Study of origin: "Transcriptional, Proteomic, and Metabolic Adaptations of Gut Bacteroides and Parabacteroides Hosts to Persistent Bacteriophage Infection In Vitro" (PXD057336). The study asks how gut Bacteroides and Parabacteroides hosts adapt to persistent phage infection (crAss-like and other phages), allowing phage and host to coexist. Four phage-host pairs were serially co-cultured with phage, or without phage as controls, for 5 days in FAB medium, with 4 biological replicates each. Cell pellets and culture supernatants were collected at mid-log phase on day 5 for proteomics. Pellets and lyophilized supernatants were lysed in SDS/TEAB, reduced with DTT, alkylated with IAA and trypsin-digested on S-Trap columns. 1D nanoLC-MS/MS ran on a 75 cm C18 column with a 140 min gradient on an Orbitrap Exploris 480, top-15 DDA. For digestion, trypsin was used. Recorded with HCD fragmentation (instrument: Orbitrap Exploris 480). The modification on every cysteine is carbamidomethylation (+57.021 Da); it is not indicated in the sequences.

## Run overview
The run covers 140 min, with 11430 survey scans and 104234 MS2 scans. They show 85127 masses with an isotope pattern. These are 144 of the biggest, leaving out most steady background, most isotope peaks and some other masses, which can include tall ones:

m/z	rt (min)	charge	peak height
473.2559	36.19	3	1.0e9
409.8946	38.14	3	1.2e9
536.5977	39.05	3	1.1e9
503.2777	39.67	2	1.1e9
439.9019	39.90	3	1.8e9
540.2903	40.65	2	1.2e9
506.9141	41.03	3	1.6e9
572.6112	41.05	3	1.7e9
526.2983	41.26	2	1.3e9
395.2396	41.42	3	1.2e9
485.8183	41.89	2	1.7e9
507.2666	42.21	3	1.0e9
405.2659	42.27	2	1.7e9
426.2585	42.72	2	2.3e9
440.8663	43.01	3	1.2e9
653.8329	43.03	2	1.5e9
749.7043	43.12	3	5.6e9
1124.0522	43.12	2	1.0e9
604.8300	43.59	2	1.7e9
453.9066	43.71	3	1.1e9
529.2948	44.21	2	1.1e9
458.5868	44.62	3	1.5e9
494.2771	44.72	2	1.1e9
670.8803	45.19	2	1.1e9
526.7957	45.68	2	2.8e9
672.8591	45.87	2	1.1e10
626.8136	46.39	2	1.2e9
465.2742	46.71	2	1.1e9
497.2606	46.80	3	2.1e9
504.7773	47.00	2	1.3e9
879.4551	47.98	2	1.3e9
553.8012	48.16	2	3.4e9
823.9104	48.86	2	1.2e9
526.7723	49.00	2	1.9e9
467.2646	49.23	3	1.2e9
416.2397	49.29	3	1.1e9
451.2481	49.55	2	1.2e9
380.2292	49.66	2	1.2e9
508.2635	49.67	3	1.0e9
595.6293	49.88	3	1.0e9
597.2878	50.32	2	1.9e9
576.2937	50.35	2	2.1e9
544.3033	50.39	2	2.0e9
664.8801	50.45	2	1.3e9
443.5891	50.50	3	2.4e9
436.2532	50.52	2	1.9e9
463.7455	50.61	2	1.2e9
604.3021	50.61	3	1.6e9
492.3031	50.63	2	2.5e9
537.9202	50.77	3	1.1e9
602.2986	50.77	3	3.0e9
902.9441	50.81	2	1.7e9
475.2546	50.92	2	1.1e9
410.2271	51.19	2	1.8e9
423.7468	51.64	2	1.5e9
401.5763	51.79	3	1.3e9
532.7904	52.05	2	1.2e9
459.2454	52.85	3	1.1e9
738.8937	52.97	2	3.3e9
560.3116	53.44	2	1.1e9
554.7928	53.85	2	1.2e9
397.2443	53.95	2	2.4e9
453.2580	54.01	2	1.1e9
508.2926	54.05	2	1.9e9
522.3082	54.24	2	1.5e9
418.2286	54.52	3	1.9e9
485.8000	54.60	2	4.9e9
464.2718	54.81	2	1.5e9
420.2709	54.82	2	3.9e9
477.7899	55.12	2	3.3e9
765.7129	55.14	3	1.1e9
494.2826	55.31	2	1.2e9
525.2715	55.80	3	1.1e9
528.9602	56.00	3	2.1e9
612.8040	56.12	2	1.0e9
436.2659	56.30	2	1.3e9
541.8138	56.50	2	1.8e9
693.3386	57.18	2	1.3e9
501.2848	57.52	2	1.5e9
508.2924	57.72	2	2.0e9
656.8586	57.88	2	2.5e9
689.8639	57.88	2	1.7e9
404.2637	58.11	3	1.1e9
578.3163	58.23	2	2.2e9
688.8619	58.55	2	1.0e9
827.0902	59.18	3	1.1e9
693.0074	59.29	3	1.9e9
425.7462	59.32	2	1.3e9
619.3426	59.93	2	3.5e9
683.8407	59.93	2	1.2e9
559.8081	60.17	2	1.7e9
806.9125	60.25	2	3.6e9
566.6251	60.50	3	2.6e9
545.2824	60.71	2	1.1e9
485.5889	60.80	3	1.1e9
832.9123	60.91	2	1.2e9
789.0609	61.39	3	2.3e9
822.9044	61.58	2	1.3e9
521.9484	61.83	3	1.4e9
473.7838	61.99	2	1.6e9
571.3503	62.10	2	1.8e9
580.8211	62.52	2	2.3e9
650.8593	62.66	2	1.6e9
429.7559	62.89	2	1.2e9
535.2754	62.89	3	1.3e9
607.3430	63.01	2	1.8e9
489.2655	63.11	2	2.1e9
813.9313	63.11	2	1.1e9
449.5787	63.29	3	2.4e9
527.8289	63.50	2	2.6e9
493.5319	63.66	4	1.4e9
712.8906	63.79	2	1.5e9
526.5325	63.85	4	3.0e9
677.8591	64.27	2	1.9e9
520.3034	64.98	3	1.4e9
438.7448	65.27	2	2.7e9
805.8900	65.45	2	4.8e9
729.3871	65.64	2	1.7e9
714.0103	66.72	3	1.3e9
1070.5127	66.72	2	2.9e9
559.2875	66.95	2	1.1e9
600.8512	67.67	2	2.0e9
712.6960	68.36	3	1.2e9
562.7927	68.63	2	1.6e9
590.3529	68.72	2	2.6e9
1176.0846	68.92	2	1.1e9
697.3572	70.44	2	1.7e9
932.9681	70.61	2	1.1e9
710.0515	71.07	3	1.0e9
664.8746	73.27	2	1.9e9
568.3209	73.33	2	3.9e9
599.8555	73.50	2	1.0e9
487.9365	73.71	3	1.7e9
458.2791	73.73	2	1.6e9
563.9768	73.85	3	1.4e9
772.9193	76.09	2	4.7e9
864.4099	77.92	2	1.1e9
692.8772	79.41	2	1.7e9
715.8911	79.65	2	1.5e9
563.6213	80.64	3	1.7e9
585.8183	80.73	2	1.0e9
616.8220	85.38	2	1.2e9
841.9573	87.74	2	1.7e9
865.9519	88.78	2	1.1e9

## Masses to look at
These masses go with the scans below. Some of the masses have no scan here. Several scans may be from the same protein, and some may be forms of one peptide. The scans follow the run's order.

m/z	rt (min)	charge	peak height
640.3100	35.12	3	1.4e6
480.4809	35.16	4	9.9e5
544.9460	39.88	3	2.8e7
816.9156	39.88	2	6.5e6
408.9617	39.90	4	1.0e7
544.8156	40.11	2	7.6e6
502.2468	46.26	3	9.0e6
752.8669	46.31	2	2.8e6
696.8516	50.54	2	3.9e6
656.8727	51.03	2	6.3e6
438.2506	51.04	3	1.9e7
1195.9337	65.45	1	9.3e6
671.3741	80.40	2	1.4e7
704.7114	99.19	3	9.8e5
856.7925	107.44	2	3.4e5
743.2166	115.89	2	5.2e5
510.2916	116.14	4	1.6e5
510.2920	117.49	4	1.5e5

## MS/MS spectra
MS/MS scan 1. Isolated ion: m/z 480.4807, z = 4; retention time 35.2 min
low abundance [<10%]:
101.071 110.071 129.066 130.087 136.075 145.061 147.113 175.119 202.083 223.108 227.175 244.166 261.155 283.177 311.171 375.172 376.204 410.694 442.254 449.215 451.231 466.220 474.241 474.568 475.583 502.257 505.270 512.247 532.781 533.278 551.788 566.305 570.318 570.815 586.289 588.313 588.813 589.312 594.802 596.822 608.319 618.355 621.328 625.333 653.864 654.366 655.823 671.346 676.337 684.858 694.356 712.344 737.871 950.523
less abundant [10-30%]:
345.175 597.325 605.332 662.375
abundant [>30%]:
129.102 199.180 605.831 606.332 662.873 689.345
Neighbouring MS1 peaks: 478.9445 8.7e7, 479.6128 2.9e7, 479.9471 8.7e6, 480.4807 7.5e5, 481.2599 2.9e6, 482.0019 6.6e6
Annotation: y1 at 175.12, y6 at 712.34, y8(2+) at 502.26, y9(2+) at 551.79, y12(2+) at 694.36, y13(2+) at 737.87, b2 at 129.07, a2 at 101.07, H immonium at 110.07, Y immonium at 136.08
Best hit: AGDSNSGDIVYKGTHNQR
Posterior probability: 0.90
Source protein: TonB-dependent receptor (DWX27_16270, A0AAQ0LKZ7, Bacteroides intestinalis)

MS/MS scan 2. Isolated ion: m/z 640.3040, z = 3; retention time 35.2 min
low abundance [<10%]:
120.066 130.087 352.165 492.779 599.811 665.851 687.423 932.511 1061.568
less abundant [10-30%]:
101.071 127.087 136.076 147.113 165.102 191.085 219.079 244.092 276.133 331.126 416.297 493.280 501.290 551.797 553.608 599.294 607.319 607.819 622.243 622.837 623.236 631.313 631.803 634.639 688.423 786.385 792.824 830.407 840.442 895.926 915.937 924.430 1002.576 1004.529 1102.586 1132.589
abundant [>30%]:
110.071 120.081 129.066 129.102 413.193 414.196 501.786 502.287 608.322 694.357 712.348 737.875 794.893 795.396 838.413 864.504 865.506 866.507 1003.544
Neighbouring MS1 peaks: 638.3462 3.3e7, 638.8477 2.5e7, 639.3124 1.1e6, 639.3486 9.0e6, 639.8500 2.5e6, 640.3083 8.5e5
The same neutral mass as scan 1, in a different charge state and at about the same time. Recurring here: that scan's b2, y6, y9(2+), y12(2+) and y13(2+).
Annotation: y6 at 712.35, y7 at 840.44, y9 at 1102.59, y9(2+) at 551.80, y11(2+) at 665.85, y12(2+) at 694.36, y13(2+) at 737.88, y14(2+) at 794.89, y15(2+) at 838.41, y16(2+) at 895.93, y17(2+) at 924.43, b2 at 129.07, b3 at 244.09, b4 at 331.13, y14-17(2+) at 786.39, a2 at 101.07, prec-17(3+) at 634.64, H immonium at 110.07, Y immonium at 136.08, y14(2+) 13C at 795.40
Best hit: AGDSNSGDIVYKGTHNQR
Posterior probability: 0.99
Source protein: TonB-dependent receptor (DWX27_16270, A0AAQ0LKZ7, Bacteroides intestinalis)

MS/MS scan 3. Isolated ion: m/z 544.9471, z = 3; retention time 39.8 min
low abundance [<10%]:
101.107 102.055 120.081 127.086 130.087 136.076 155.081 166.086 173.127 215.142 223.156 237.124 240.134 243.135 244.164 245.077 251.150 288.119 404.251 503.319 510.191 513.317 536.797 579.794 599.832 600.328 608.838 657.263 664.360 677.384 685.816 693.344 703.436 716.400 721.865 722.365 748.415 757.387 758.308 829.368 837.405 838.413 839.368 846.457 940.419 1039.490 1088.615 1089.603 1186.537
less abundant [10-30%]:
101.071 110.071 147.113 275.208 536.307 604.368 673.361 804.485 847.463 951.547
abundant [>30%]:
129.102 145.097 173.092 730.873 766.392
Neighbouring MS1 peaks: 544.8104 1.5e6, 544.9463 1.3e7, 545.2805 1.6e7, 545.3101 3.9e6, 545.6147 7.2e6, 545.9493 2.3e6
Annotation: y1 at 147.11, y2 at 275.21, y3 at 404.25, y4 at 503.32, y5 at 604.37, y6 at 703.44, y7 at 804.49, y8 at 951.55, y9 at 1088.62, y10(2+) at 608.84, y11(2+) at 673.36, y12(2+) at 730.87, y13(2+) at 766.39, b2 at 173.09, b3 at 288.12, y1-18 at 129.10, y1-17 at 130.09, y10-18(2+) at 599.83, y10-17(2+) at 600.33, y11-18(2+) at 664.36, y12-18(2+) at 721.87, y12-17(2+) at 722.37, y13-18(2+) at 757.39, b2-18 at 155.08, a2 at 145.10, int(DE) at 245.08, int(DEQH) at 510.19, Q immonium at 101.07, K immonium at 101.11, E immonium at 102.06, H immonium at 110.07, F immonium at 120.08
Best hit: TADEQHFTVTVEKK
Posterior probability: 0.99
Source protein: Ribosome maturation factor RimP (rimP, A0A3E4IQB2, Bacteroides intestinalis)

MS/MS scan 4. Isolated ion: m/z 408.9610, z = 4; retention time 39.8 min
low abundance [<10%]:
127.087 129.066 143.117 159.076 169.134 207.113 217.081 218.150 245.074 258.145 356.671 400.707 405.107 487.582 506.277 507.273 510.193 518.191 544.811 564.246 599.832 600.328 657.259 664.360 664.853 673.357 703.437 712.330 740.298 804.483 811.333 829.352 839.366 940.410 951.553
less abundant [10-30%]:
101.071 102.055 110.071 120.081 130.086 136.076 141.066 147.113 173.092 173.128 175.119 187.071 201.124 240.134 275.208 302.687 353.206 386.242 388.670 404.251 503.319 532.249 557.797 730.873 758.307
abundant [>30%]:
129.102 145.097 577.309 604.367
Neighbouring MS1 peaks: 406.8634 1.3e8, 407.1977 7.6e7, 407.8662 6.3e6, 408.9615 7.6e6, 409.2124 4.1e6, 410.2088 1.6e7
Same neutral mass as scan 3, in a different charge state and at about the same time. Shared peaks include that scan's y3, y4, y5, y6, y7, y8, y11(2+) and y12(2+).
Annotation: y1 at 147.11, y2 at 275.21, y3 at 404.25, y4 at 503.32, y5 at 604.37, y5(2+) at 302.69, y6 at 703.44, y7 at 804.48, y8 at 951.55, y9(2+) at 544.81, y11(2+) at 673.36, y12(2+) at 730.87, y12(3+) at 487.58, b2 at 173.09, b7 at 829.35, y1-18 at 129.10, y1-17 at 130.09, y3-18 at 386.24, y10-18(2+) at 599.83, y10-17(2+) at 600.33, y11-18(2+) at 664.36, y11-17(2+) at 664.85, b7-18 at 811.33, a2 at 145.10, int(AD-28) at 159.08, int(TV-28) at 173.13, int(AD) at 187.07, int(TV) at 201.12, int(EK-18) at 240.13, int(EK) at 258.15, int(DEQH) at 510.19, Q immonium at 101.07, E immonium at 102.06, H immonium at 110.07, F immonium at 120.08
Best hit: TADEQHFTVTVEKK
Posterior probability: 0.99
Source protein: Ribosome maturation factor RimP (rimP, A0A3E4IQB2, Bacteroides intestinalis)

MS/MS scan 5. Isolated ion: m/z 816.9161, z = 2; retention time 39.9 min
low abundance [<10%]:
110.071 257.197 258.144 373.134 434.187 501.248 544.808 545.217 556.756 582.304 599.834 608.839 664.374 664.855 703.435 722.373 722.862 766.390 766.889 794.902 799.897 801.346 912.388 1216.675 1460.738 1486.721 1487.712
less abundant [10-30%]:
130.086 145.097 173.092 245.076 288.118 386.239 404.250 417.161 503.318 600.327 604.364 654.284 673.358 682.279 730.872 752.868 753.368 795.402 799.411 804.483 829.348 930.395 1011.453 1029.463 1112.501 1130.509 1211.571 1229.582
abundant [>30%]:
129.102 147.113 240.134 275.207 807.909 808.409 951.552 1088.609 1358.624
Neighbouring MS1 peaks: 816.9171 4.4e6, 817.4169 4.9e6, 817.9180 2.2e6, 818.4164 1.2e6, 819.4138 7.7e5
The same neutral mass as scan 3, at another charge and at about the same time. Recurring here: scan 3's y6, y7, y8, y9, y10(2+), y11(2+), y12(2+) and y13(2+).
Annotation: y1 at 147.11, y2 at 275.21, y3 at 404.25, y4 at 503.32, y5 at 604.36, y6 at 703.44, y7 at 804.48, y8 at 951.55, y9 at 1088.61, y9(2+) at 544.81, y10 at 1216.68, y10(2+) at 608.84, y11(2+) at 673.36, y12 at 1460.74, y12(2+) at 730.87, y13(2+) at 766.39, b2 at 173.09, b3 at 288.12, b4 at 417.16, b5 at 545.22, b6 at 682.28, b7 at 829.35, b8 at 930.40, b9 at 1029.46, b10 at 1130.51, b11 at 1229.58, b12 at 1358.62, b13 at 1486.72, y1-18 at 129.10, y1-17 at 130.09, y2-18 at 257.20, y3-18 at 386.24, y10-18(2+) at 599.83, y10-17(2+) at 600.33, b8-18 at 912.39, b9-18 at 1011.45, b10-18 at 1112.50, b10-18(2+) at 556.76, b11-18 at 1211.57, a2 at 145.10, a6 at 654.28, prec-18(2+) at 807.91, prec-17(2+) at 808.41, int(EK-18) at 240.13, int(DE) at 245.08, int(EK) at 258.14, int(DEQ) at 373.13, H immonium at 110.07, y13(2+) 13C at 766.89
Best hit: TADEQHFTVTVEKK
Posterior probability: 0.99
Source protein: Ribosome maturation factor RimP (rimP, A0A3E4IQB2, Bacteroides intestinalis)

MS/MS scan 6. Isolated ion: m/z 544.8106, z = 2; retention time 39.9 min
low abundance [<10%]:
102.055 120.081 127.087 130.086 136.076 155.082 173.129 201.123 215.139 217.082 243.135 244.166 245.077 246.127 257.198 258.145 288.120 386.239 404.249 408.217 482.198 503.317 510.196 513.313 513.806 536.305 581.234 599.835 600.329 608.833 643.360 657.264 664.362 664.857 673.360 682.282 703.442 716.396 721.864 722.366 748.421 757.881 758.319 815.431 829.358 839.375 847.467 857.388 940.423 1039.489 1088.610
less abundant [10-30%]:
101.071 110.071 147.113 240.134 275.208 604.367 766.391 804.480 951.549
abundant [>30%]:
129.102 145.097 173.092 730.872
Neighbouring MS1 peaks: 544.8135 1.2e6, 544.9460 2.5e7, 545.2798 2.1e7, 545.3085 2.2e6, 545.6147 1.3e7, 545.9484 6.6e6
Compared with scan 4, this peptide measures about 544.21 Da lighter. The peaks in common include scan 4's y1, y2, y3, y4, y5, y6, y7 and y8.
Annotation: y1 at 147.11, y2 at 275.21, y3 at 404.25, y4 at 503.32, y5 at 604.37, y6 at 703.44, y7 at 804.48, y8 at 951.55, y1-18 at 129.10, y1-17 at 130.09, y2-18 at 257.20, y3-18 at 386.24, prec at 1088.61, E immonium at 102.06, H immonium at 110.07, F immonium at 120.08
Best hit: HFTVTVEKK
Posterior probability: 0.99
Source protein: Ribosome maturation factor RimP (rimP, A0A3E4IQB2, Bacteroides intestinalis)

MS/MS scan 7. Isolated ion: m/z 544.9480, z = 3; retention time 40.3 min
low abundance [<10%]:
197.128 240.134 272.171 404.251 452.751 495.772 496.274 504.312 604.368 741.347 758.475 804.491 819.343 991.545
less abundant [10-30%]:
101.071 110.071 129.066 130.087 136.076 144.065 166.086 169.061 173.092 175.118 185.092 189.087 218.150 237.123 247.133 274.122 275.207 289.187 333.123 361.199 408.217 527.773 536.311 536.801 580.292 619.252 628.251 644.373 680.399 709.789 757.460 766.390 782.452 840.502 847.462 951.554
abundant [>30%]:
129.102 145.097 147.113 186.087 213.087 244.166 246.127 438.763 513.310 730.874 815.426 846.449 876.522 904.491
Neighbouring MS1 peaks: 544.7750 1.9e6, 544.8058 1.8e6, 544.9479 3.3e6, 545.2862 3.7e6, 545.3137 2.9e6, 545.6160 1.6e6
Same precursor as scan 3 and at about the same time. The peaks in common include that scan's y1, y2, y3, y5, y7, y8, y12(2+) and y13(2+).
Annotation: y1 at 147.11, y2 at 275.21, y3 at 404.25, y5 at 604.37, y7 at 804.49, y8 at 951.55, y12(2+) at 730.87, y13(2+) at 766.39, b2 at 173.09, y1-18 at 129.10, y1-17 at 130.09, a2 at 145.10, Q immonium at 101.07, H immonium at 110.07
Best hit: TADEQHFTVTVEKK
Posterior probability: 0.99
Source protein: Ribosome maturation factor RimP (rimP, A0A3E4IQB2, Bacteroides intestinalis)
Likely also present: GQM(+15.99)LNQIAAK (2+, m/z 545.29): b2 at 186.09, y2 at 218.15, y3 at 289.19, b3 at 333.12, y6 at 644.37, y7 at 757.46, y8 at 904.49

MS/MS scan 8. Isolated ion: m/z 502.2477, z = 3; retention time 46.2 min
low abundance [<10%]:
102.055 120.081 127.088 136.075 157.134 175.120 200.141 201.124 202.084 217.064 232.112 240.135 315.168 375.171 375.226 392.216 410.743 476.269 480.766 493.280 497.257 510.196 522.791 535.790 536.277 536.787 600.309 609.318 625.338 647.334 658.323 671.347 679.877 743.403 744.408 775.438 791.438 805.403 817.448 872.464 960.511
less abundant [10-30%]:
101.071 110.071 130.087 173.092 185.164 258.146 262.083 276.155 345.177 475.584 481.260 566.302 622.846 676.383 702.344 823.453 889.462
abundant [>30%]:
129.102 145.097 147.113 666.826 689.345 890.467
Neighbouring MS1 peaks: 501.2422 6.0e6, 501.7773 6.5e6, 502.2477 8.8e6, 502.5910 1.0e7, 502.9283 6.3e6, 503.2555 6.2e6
Compared with scan 4, the neutral mass is about 128.09 Da lighter. Recurring here: scan 4's b2 and y1. Shifted by that mass: scan 4's y3 to 276.16 (y2 here), y4 to 375.23 (y3 here), y5 to 476.27 (y4 here), y7 to 676.38 (y6 here), y8 to 823.45 (y7 here).
Annotation: y1 at 147.11, y2 at 276.16, y3 at 375.23, y4 at 476.27, y6 at 676.38, y7 at 823.45, y8 at 960.51, y8(2+) at 480.77, y10(2+) at 609.32, y11(2+) at 666.83, y12(2+) at 702.34, b2 at 173.09, y1-18 at 129.10, y1-17 at 130.09, y2-18 at 258.15, y9-18(2+) at 535.79, y9-17(2+) at 536.28, y10-18(2+) at 600.31, y11-17(2+) at 658.32, a2 at 145.10, int(DEQH) at 510.20, Q immonium at 101.07, E immonium at 102.06, H immonium at 110.07, F immonium at 120.08
Best hit: TADEQHFTVTVEK
Posterior probability: 0.99
Source protein: Ribosome maturation factor RimP (rimP, A0A3E4IQB2, Bacteroides intestinalis)

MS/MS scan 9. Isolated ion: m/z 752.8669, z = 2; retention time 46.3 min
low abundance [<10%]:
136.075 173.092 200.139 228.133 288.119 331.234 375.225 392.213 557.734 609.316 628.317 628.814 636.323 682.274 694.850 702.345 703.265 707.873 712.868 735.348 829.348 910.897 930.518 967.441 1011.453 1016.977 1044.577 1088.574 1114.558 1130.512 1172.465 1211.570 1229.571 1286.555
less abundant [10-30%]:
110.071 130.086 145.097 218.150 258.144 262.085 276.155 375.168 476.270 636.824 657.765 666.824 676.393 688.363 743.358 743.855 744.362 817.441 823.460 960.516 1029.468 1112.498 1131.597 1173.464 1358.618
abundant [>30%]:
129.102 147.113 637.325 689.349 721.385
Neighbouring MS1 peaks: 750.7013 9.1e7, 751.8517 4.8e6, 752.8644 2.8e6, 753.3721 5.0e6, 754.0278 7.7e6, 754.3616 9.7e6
The same neutral mass as scan 8, in a different charge state and at about the same time. The peaks in common include that scan's y3, y4, y6, y7, y8, y10(2+), y11(2+) and y12(2+).
Annotation: y1 at 147.11, y2 at 276.16, y3 at 375.23, y4 at 476.27, y6 at 676.39, y7 at 823.46, y8 at 960.52, y9 at 1088.57, y10(2+) at 609.32, y11(2+) at 666.82, y12(2+) at 702.35, b2 at 173.09, b3 at 288.12, b6 at 682.27, b7 at 829.35, b9 at 1029.47, b10 at 1130.51, b11 at 1229.57, b12 at 1358.62, y1-18 at 129.10, y1-17 at 130.09, y2-18 at 258.14, b9-18 at 1011.45, b10-18 at 1112.50, b11-18 at 1211.57, a2 at 145.10, prec-18(2+) at 743.86, prec-17(2+) at 744.36, H immonium at 110.07
Best hit: TADEQHFTVTVEK
Posterior probability: 0.99
Source protein: Ribosome maturation factor RimP (rimP, A0A3E4IQB2, Bacteroides intestinalis)
Likely also present: M(+15.99)NLSNLKPAEGSTK (2+, m/z 753.39): b2 at 262.09, b3 at 375.17, y4 at 392.21, y7 at 689.35, y8 at 817.44, b10 at 1114.56, y11 at 1131.60

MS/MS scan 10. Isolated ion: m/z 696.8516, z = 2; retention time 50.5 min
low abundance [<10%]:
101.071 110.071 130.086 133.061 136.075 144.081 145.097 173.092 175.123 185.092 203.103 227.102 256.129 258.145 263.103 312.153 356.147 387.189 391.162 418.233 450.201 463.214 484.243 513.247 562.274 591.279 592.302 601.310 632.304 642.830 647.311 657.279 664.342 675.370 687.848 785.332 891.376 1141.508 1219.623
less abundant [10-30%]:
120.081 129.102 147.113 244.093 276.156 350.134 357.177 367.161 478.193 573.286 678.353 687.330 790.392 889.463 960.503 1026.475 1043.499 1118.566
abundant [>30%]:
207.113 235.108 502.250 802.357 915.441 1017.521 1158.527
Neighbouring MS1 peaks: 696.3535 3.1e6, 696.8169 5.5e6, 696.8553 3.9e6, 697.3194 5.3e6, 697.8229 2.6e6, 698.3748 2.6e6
Annotation: y1 at 147.11, y4 at 463.21, y6 at 675.37, y7 at 790.39, y8 at 889.46, y9 at 960.50, y10 at 1017.52, y11 at 1118.57, y12 at 1219.62, b2 at 173.09, y1-18 at 129.10, y1-17 at 130.09, y7-17(2+) at 387.19, y12-18(2+) at 601.31, b3-18 at 256.13, b4-18 at 357.18, a2 at 145.10
Best hit: ATTTGAVDLVNSDK picked at isotope +1
Posterior probability: 0.99
Source protein: TonB-dependent receptor (DWX27_16270, A0AAQ0LKZ7, Bacteroides intestinalis)

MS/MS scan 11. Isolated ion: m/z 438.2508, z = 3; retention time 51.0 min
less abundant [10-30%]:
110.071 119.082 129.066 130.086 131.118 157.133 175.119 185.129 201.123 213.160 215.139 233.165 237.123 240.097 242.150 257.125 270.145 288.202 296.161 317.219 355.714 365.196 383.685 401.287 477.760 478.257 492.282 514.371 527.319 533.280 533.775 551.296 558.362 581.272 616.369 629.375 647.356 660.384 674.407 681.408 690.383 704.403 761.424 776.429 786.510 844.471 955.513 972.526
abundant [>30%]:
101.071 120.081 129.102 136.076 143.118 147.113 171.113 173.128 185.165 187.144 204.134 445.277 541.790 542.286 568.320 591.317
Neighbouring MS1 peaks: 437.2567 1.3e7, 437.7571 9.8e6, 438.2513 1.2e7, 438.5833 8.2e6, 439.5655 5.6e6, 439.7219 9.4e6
Annotation: y1 at 147.11, y2 at 204.13, y3 at 317.22, y5 at 568.32, y6 at 681.41, y7 at 844.47, y8 at 972.53, b2 at 213.16, y1-18 at 129.10, y1-17 at 130.09, y5-17 at 551.30, y8-17(2+) at 478.26, y9-17(2+) at 542.29, a2 at 185.17, int(INH) at 365.20, Q immonium at 101.07, H immonium at 110.07, Y immonium at 136.08
Best hit: VLQQYINHIGK
Posterior probability: 0.99
Source protein: Ribosome maturation factor RimP (rimP, A0A3E4IQB2, Bacteroides intestinalis)

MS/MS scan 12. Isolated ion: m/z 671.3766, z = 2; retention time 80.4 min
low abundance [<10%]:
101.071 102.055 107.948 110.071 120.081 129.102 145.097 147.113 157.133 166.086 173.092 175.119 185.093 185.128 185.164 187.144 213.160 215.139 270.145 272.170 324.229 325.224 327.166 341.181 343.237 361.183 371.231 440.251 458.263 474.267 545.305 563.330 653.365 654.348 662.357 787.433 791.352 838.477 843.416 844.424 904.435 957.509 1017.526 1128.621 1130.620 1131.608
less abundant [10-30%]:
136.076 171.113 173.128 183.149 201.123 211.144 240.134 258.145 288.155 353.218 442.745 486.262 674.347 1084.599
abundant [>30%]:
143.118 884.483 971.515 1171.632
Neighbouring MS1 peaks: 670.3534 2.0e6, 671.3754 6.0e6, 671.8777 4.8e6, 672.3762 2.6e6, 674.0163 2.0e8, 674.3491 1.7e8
Annotation: y3 at 361.18, y4 at 474.27, y5 at 545.31, y6 at 674.35, y7 at 787.43, y8 at 884.48, y8(2+) at 442.75, y9 at 971.52, y9(2+) at 486.26, y10 at 1084.60, y11 at 1171.63, b2 at 171.11, b3 at 258.15, b4 at 371.23, b5 at 458.26, b3-18 at 240.13, b4-18 at 353.22, b5-18 at 440.25, a2 at 143.12, int(AL-28) at 157.13, int(SI-28) at 173.13, int(PI-28) at 183.15, int(SP) at 185.09, int(AL) at 185.13, int(SI) at 201.12, int(PI) at 211.14, int(SIS-18) at 270.15, int(SIS) at 288.16, E immonium at 102.06
Best hit: AVSISPIEALRAD
Posterior probability: 0.90
Source protein: ABC transporter permease (DWZ95_13090, A0A415N7S8, Bacteroides intestinalis)

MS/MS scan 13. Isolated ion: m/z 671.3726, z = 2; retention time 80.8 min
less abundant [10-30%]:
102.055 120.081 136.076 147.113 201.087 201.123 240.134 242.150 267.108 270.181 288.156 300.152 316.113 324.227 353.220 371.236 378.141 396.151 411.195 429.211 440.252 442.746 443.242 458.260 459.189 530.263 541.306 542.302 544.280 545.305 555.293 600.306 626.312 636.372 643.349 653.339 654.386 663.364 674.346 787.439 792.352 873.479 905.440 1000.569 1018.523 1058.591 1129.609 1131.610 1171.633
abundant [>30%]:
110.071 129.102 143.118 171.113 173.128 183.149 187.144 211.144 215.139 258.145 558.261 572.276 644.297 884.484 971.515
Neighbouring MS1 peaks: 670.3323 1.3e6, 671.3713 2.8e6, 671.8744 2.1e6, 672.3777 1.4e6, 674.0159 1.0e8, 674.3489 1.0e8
Same precursor as scan 12 and at about the same time. The peaks in common include scan 12's b3, b5, y5, y6, y8, y8(2+), y9 and y11.
Annotation: y5 at 545.31, y6 at 674.35, y8 at 884.48, y8(2+) at 442.75, y9 at 971.52, y11 at 1171.63, b2 at 171.11, b3 at 258.15, b5 at 458.26, b3-18 at 240.13, b4-18 at 353.22, b5-18 at 440.25, a2 at 143.12, int(SIS) at 288.16, E immonium at 102.06
Best hit: AVSISPIEALRAD
Posterior probability: 0.99
Source protein: ABC transporter permease (DWZ95_13090, A0A415N7S8, Bacteroides intestinalis)

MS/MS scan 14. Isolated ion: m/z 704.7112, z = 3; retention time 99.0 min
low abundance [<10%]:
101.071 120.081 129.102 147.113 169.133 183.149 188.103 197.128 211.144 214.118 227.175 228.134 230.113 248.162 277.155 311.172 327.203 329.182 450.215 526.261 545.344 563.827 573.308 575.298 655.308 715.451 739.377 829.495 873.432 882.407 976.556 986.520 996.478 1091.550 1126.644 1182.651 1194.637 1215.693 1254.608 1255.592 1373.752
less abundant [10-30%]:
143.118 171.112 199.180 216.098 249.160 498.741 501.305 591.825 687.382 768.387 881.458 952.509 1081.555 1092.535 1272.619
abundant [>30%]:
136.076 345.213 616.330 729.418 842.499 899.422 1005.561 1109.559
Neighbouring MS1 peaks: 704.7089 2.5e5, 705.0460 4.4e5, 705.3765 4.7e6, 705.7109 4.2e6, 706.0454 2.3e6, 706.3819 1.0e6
Annotation: no ion series assigned
Best hit: unidentified
Part of the spectrum fits: GIGTLNNNDPLYIIDGVPTK (3+, m/z 705.38): y1 at 147.11, b2 at 171.11, b3 at 228.13, y2 at 248.16, b4 at 329.18, y3 at 345.21, y5 at 501.31, y6 at 616.33, y7 at 729.42, y8 at 842.50, b9 at 899.42, b10 at 996.48, y9 at 1005.56, b11 at 1109.56, y11 at 1215.69, b12 at 1272.62

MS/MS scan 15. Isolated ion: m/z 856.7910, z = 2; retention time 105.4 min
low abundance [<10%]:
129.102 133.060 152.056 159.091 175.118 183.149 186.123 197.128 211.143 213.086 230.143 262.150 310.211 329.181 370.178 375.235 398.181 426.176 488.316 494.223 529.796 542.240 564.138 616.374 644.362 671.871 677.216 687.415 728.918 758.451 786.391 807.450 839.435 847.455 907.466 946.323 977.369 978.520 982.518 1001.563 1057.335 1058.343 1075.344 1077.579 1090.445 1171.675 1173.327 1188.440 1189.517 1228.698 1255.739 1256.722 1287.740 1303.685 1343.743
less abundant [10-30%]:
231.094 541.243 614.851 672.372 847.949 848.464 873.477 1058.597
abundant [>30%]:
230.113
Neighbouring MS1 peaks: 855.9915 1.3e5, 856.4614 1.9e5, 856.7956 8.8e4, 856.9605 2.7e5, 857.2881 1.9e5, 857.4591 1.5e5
Annotation: no ion series assigned
Best hit: not identified

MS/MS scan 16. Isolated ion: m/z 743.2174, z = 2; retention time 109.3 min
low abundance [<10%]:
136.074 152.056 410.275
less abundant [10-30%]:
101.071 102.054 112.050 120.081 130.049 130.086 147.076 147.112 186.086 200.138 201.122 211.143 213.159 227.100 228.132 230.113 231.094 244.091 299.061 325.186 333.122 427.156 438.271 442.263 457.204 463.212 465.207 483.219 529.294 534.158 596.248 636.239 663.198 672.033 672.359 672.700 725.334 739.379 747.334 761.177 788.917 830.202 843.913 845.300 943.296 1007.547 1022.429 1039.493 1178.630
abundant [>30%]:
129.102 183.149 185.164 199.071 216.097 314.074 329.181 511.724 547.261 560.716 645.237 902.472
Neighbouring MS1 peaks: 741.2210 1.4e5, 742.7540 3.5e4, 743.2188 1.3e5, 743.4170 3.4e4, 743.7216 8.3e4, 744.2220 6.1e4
Annotation: no ion series assigned
Best hit: unidentified

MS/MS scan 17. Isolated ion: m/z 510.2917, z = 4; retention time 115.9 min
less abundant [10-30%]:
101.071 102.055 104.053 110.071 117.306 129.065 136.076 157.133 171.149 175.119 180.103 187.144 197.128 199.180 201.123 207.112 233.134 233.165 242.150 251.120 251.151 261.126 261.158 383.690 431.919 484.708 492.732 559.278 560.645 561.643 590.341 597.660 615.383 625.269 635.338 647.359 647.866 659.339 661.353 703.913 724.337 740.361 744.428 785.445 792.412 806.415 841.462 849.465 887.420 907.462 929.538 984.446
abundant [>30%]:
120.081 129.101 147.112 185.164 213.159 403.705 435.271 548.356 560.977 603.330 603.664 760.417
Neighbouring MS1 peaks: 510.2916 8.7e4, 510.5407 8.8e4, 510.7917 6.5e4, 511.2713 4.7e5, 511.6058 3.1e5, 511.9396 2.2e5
Annotation: y1 at 175.12, y5 at 615.38, y6 at 744.43, y8 at 929.54, y10(2+) at 590.34, y11(2+) at 647.36, y11(3+) at 431.92, y12(2+) at 703.91, y13(2+) at 785.45, y14(2+) at 849.47, b2 at 213.16, b11(2+) at 647.87, b7-18 at 841.46, a2 at 185.16, Q immonium at 101.07, E immonium at 102.06, H immonium at 110.07, Y immonium at 136.08
Best hit: VLQQYINHIGKEVEVLR
Posterior probability: 0.99
Source protein: Ribosome maturation factor RimP (rimP, A0A3E4IQB2, Bacteroides intestinalis)
Likely also present: HLALLPYVTDMMK (3+, m/z 511.27): y1 at 147.11, b2 at 251.15, b4 at 435.27, b5 at 548.36, y5 at 625.27, y6 at 724.34, y8 at 984.45

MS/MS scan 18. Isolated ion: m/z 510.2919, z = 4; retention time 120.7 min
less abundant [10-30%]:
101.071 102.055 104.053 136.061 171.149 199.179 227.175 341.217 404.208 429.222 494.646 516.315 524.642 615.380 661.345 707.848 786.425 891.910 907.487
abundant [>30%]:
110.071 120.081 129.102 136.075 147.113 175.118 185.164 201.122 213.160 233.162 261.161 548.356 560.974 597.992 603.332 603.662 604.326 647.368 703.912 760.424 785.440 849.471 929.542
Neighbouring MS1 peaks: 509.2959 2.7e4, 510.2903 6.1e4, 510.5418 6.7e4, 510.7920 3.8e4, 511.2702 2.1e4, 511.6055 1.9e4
The same precursor as scan 17, but 5 min later. Recurring here: scan 17's b2, y1, y5, y8, y11(2+), y12(2+), y13(2+) and y14(2+).
Annotation: y1 at 175.12, y4 at 516.32, y5 at 615.38, y8 at 929.54, y11(2+) at 647.37, y12(2+) at 703.91, y13(2+) at 785.44, y14(2+) at 849.47, b2 at 213.16, b3 at 341.22, a2 at 185.16, Q immonium at 101.07, E immonium at 102.06, H immonium at 110.07, Y immonium at 136.08
Best hit: VLQQYINHIGKEVEVLR
Posterior probability: 0.99
Source protein: Ribosome maturation factor RimP (rimP, A0A3E4IQB2, Bacteroides intestinalis)

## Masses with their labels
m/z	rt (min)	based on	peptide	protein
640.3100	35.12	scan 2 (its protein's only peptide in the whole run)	AGDSNSGDIVYKGTHNQR	TonB-dependent receptor (A0AAQ0LKZ7) (rests on one peptide)
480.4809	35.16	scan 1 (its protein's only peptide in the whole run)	AGDSNSGDIVYKGTHNQR	TonB-dependent receptor (A0AAQ0LKZ7) (rests on one peptide)
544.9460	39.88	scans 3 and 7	TADEQHFTVTVEKK	rimP
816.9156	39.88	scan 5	TADEQHFTVTVEKK	rimP
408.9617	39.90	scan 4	TADEQHFTVTVEKK	rimP
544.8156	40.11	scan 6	HFTVTVEKK	rimP
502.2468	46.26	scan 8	TADEQHFTVTVEK	rimP
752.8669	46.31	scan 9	TADEQHFTVTVEK	rimP
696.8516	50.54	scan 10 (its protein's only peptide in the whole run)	ATTTGAVDLVNSDK picked at isotope +1	TonB-dependent receptor (A0AAQ0LKZ7) (rests on one peptide)
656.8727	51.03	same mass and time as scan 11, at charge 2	VLQQYINHIGK	rimP
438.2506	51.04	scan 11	VLQQYINHIGK	rimP
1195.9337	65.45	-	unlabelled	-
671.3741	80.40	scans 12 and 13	AVSISPIEALRAD	ABC transporter permease (A0A415N7S8)
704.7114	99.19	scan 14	unlabelled	-
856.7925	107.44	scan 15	unlabelled	-
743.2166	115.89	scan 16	unlabelled	-
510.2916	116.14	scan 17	VLQQYINHIGKEVEVLR	rimP
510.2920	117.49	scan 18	VLQQYINHIGKEVEVLR	rimP

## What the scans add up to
- Scans 1, 2 and 10: 2 peptides of TonB-dependent receptor (DWX27_16270, A0AAQ0LKZ7, Bacteroides intestinalis). These scans cover residues 145-158 and 902-919 of its 1077 residues.
- Scans 3, 4, 5, 6, 7, 8, 9, 11, 17 and 18: 5 peptides of Ribosome maturation factor RimP (rimP, A0A3E4IQB2, Bacteroides intestinalis). These scans cover residues 81-97 and 109-122 of its 155 residues.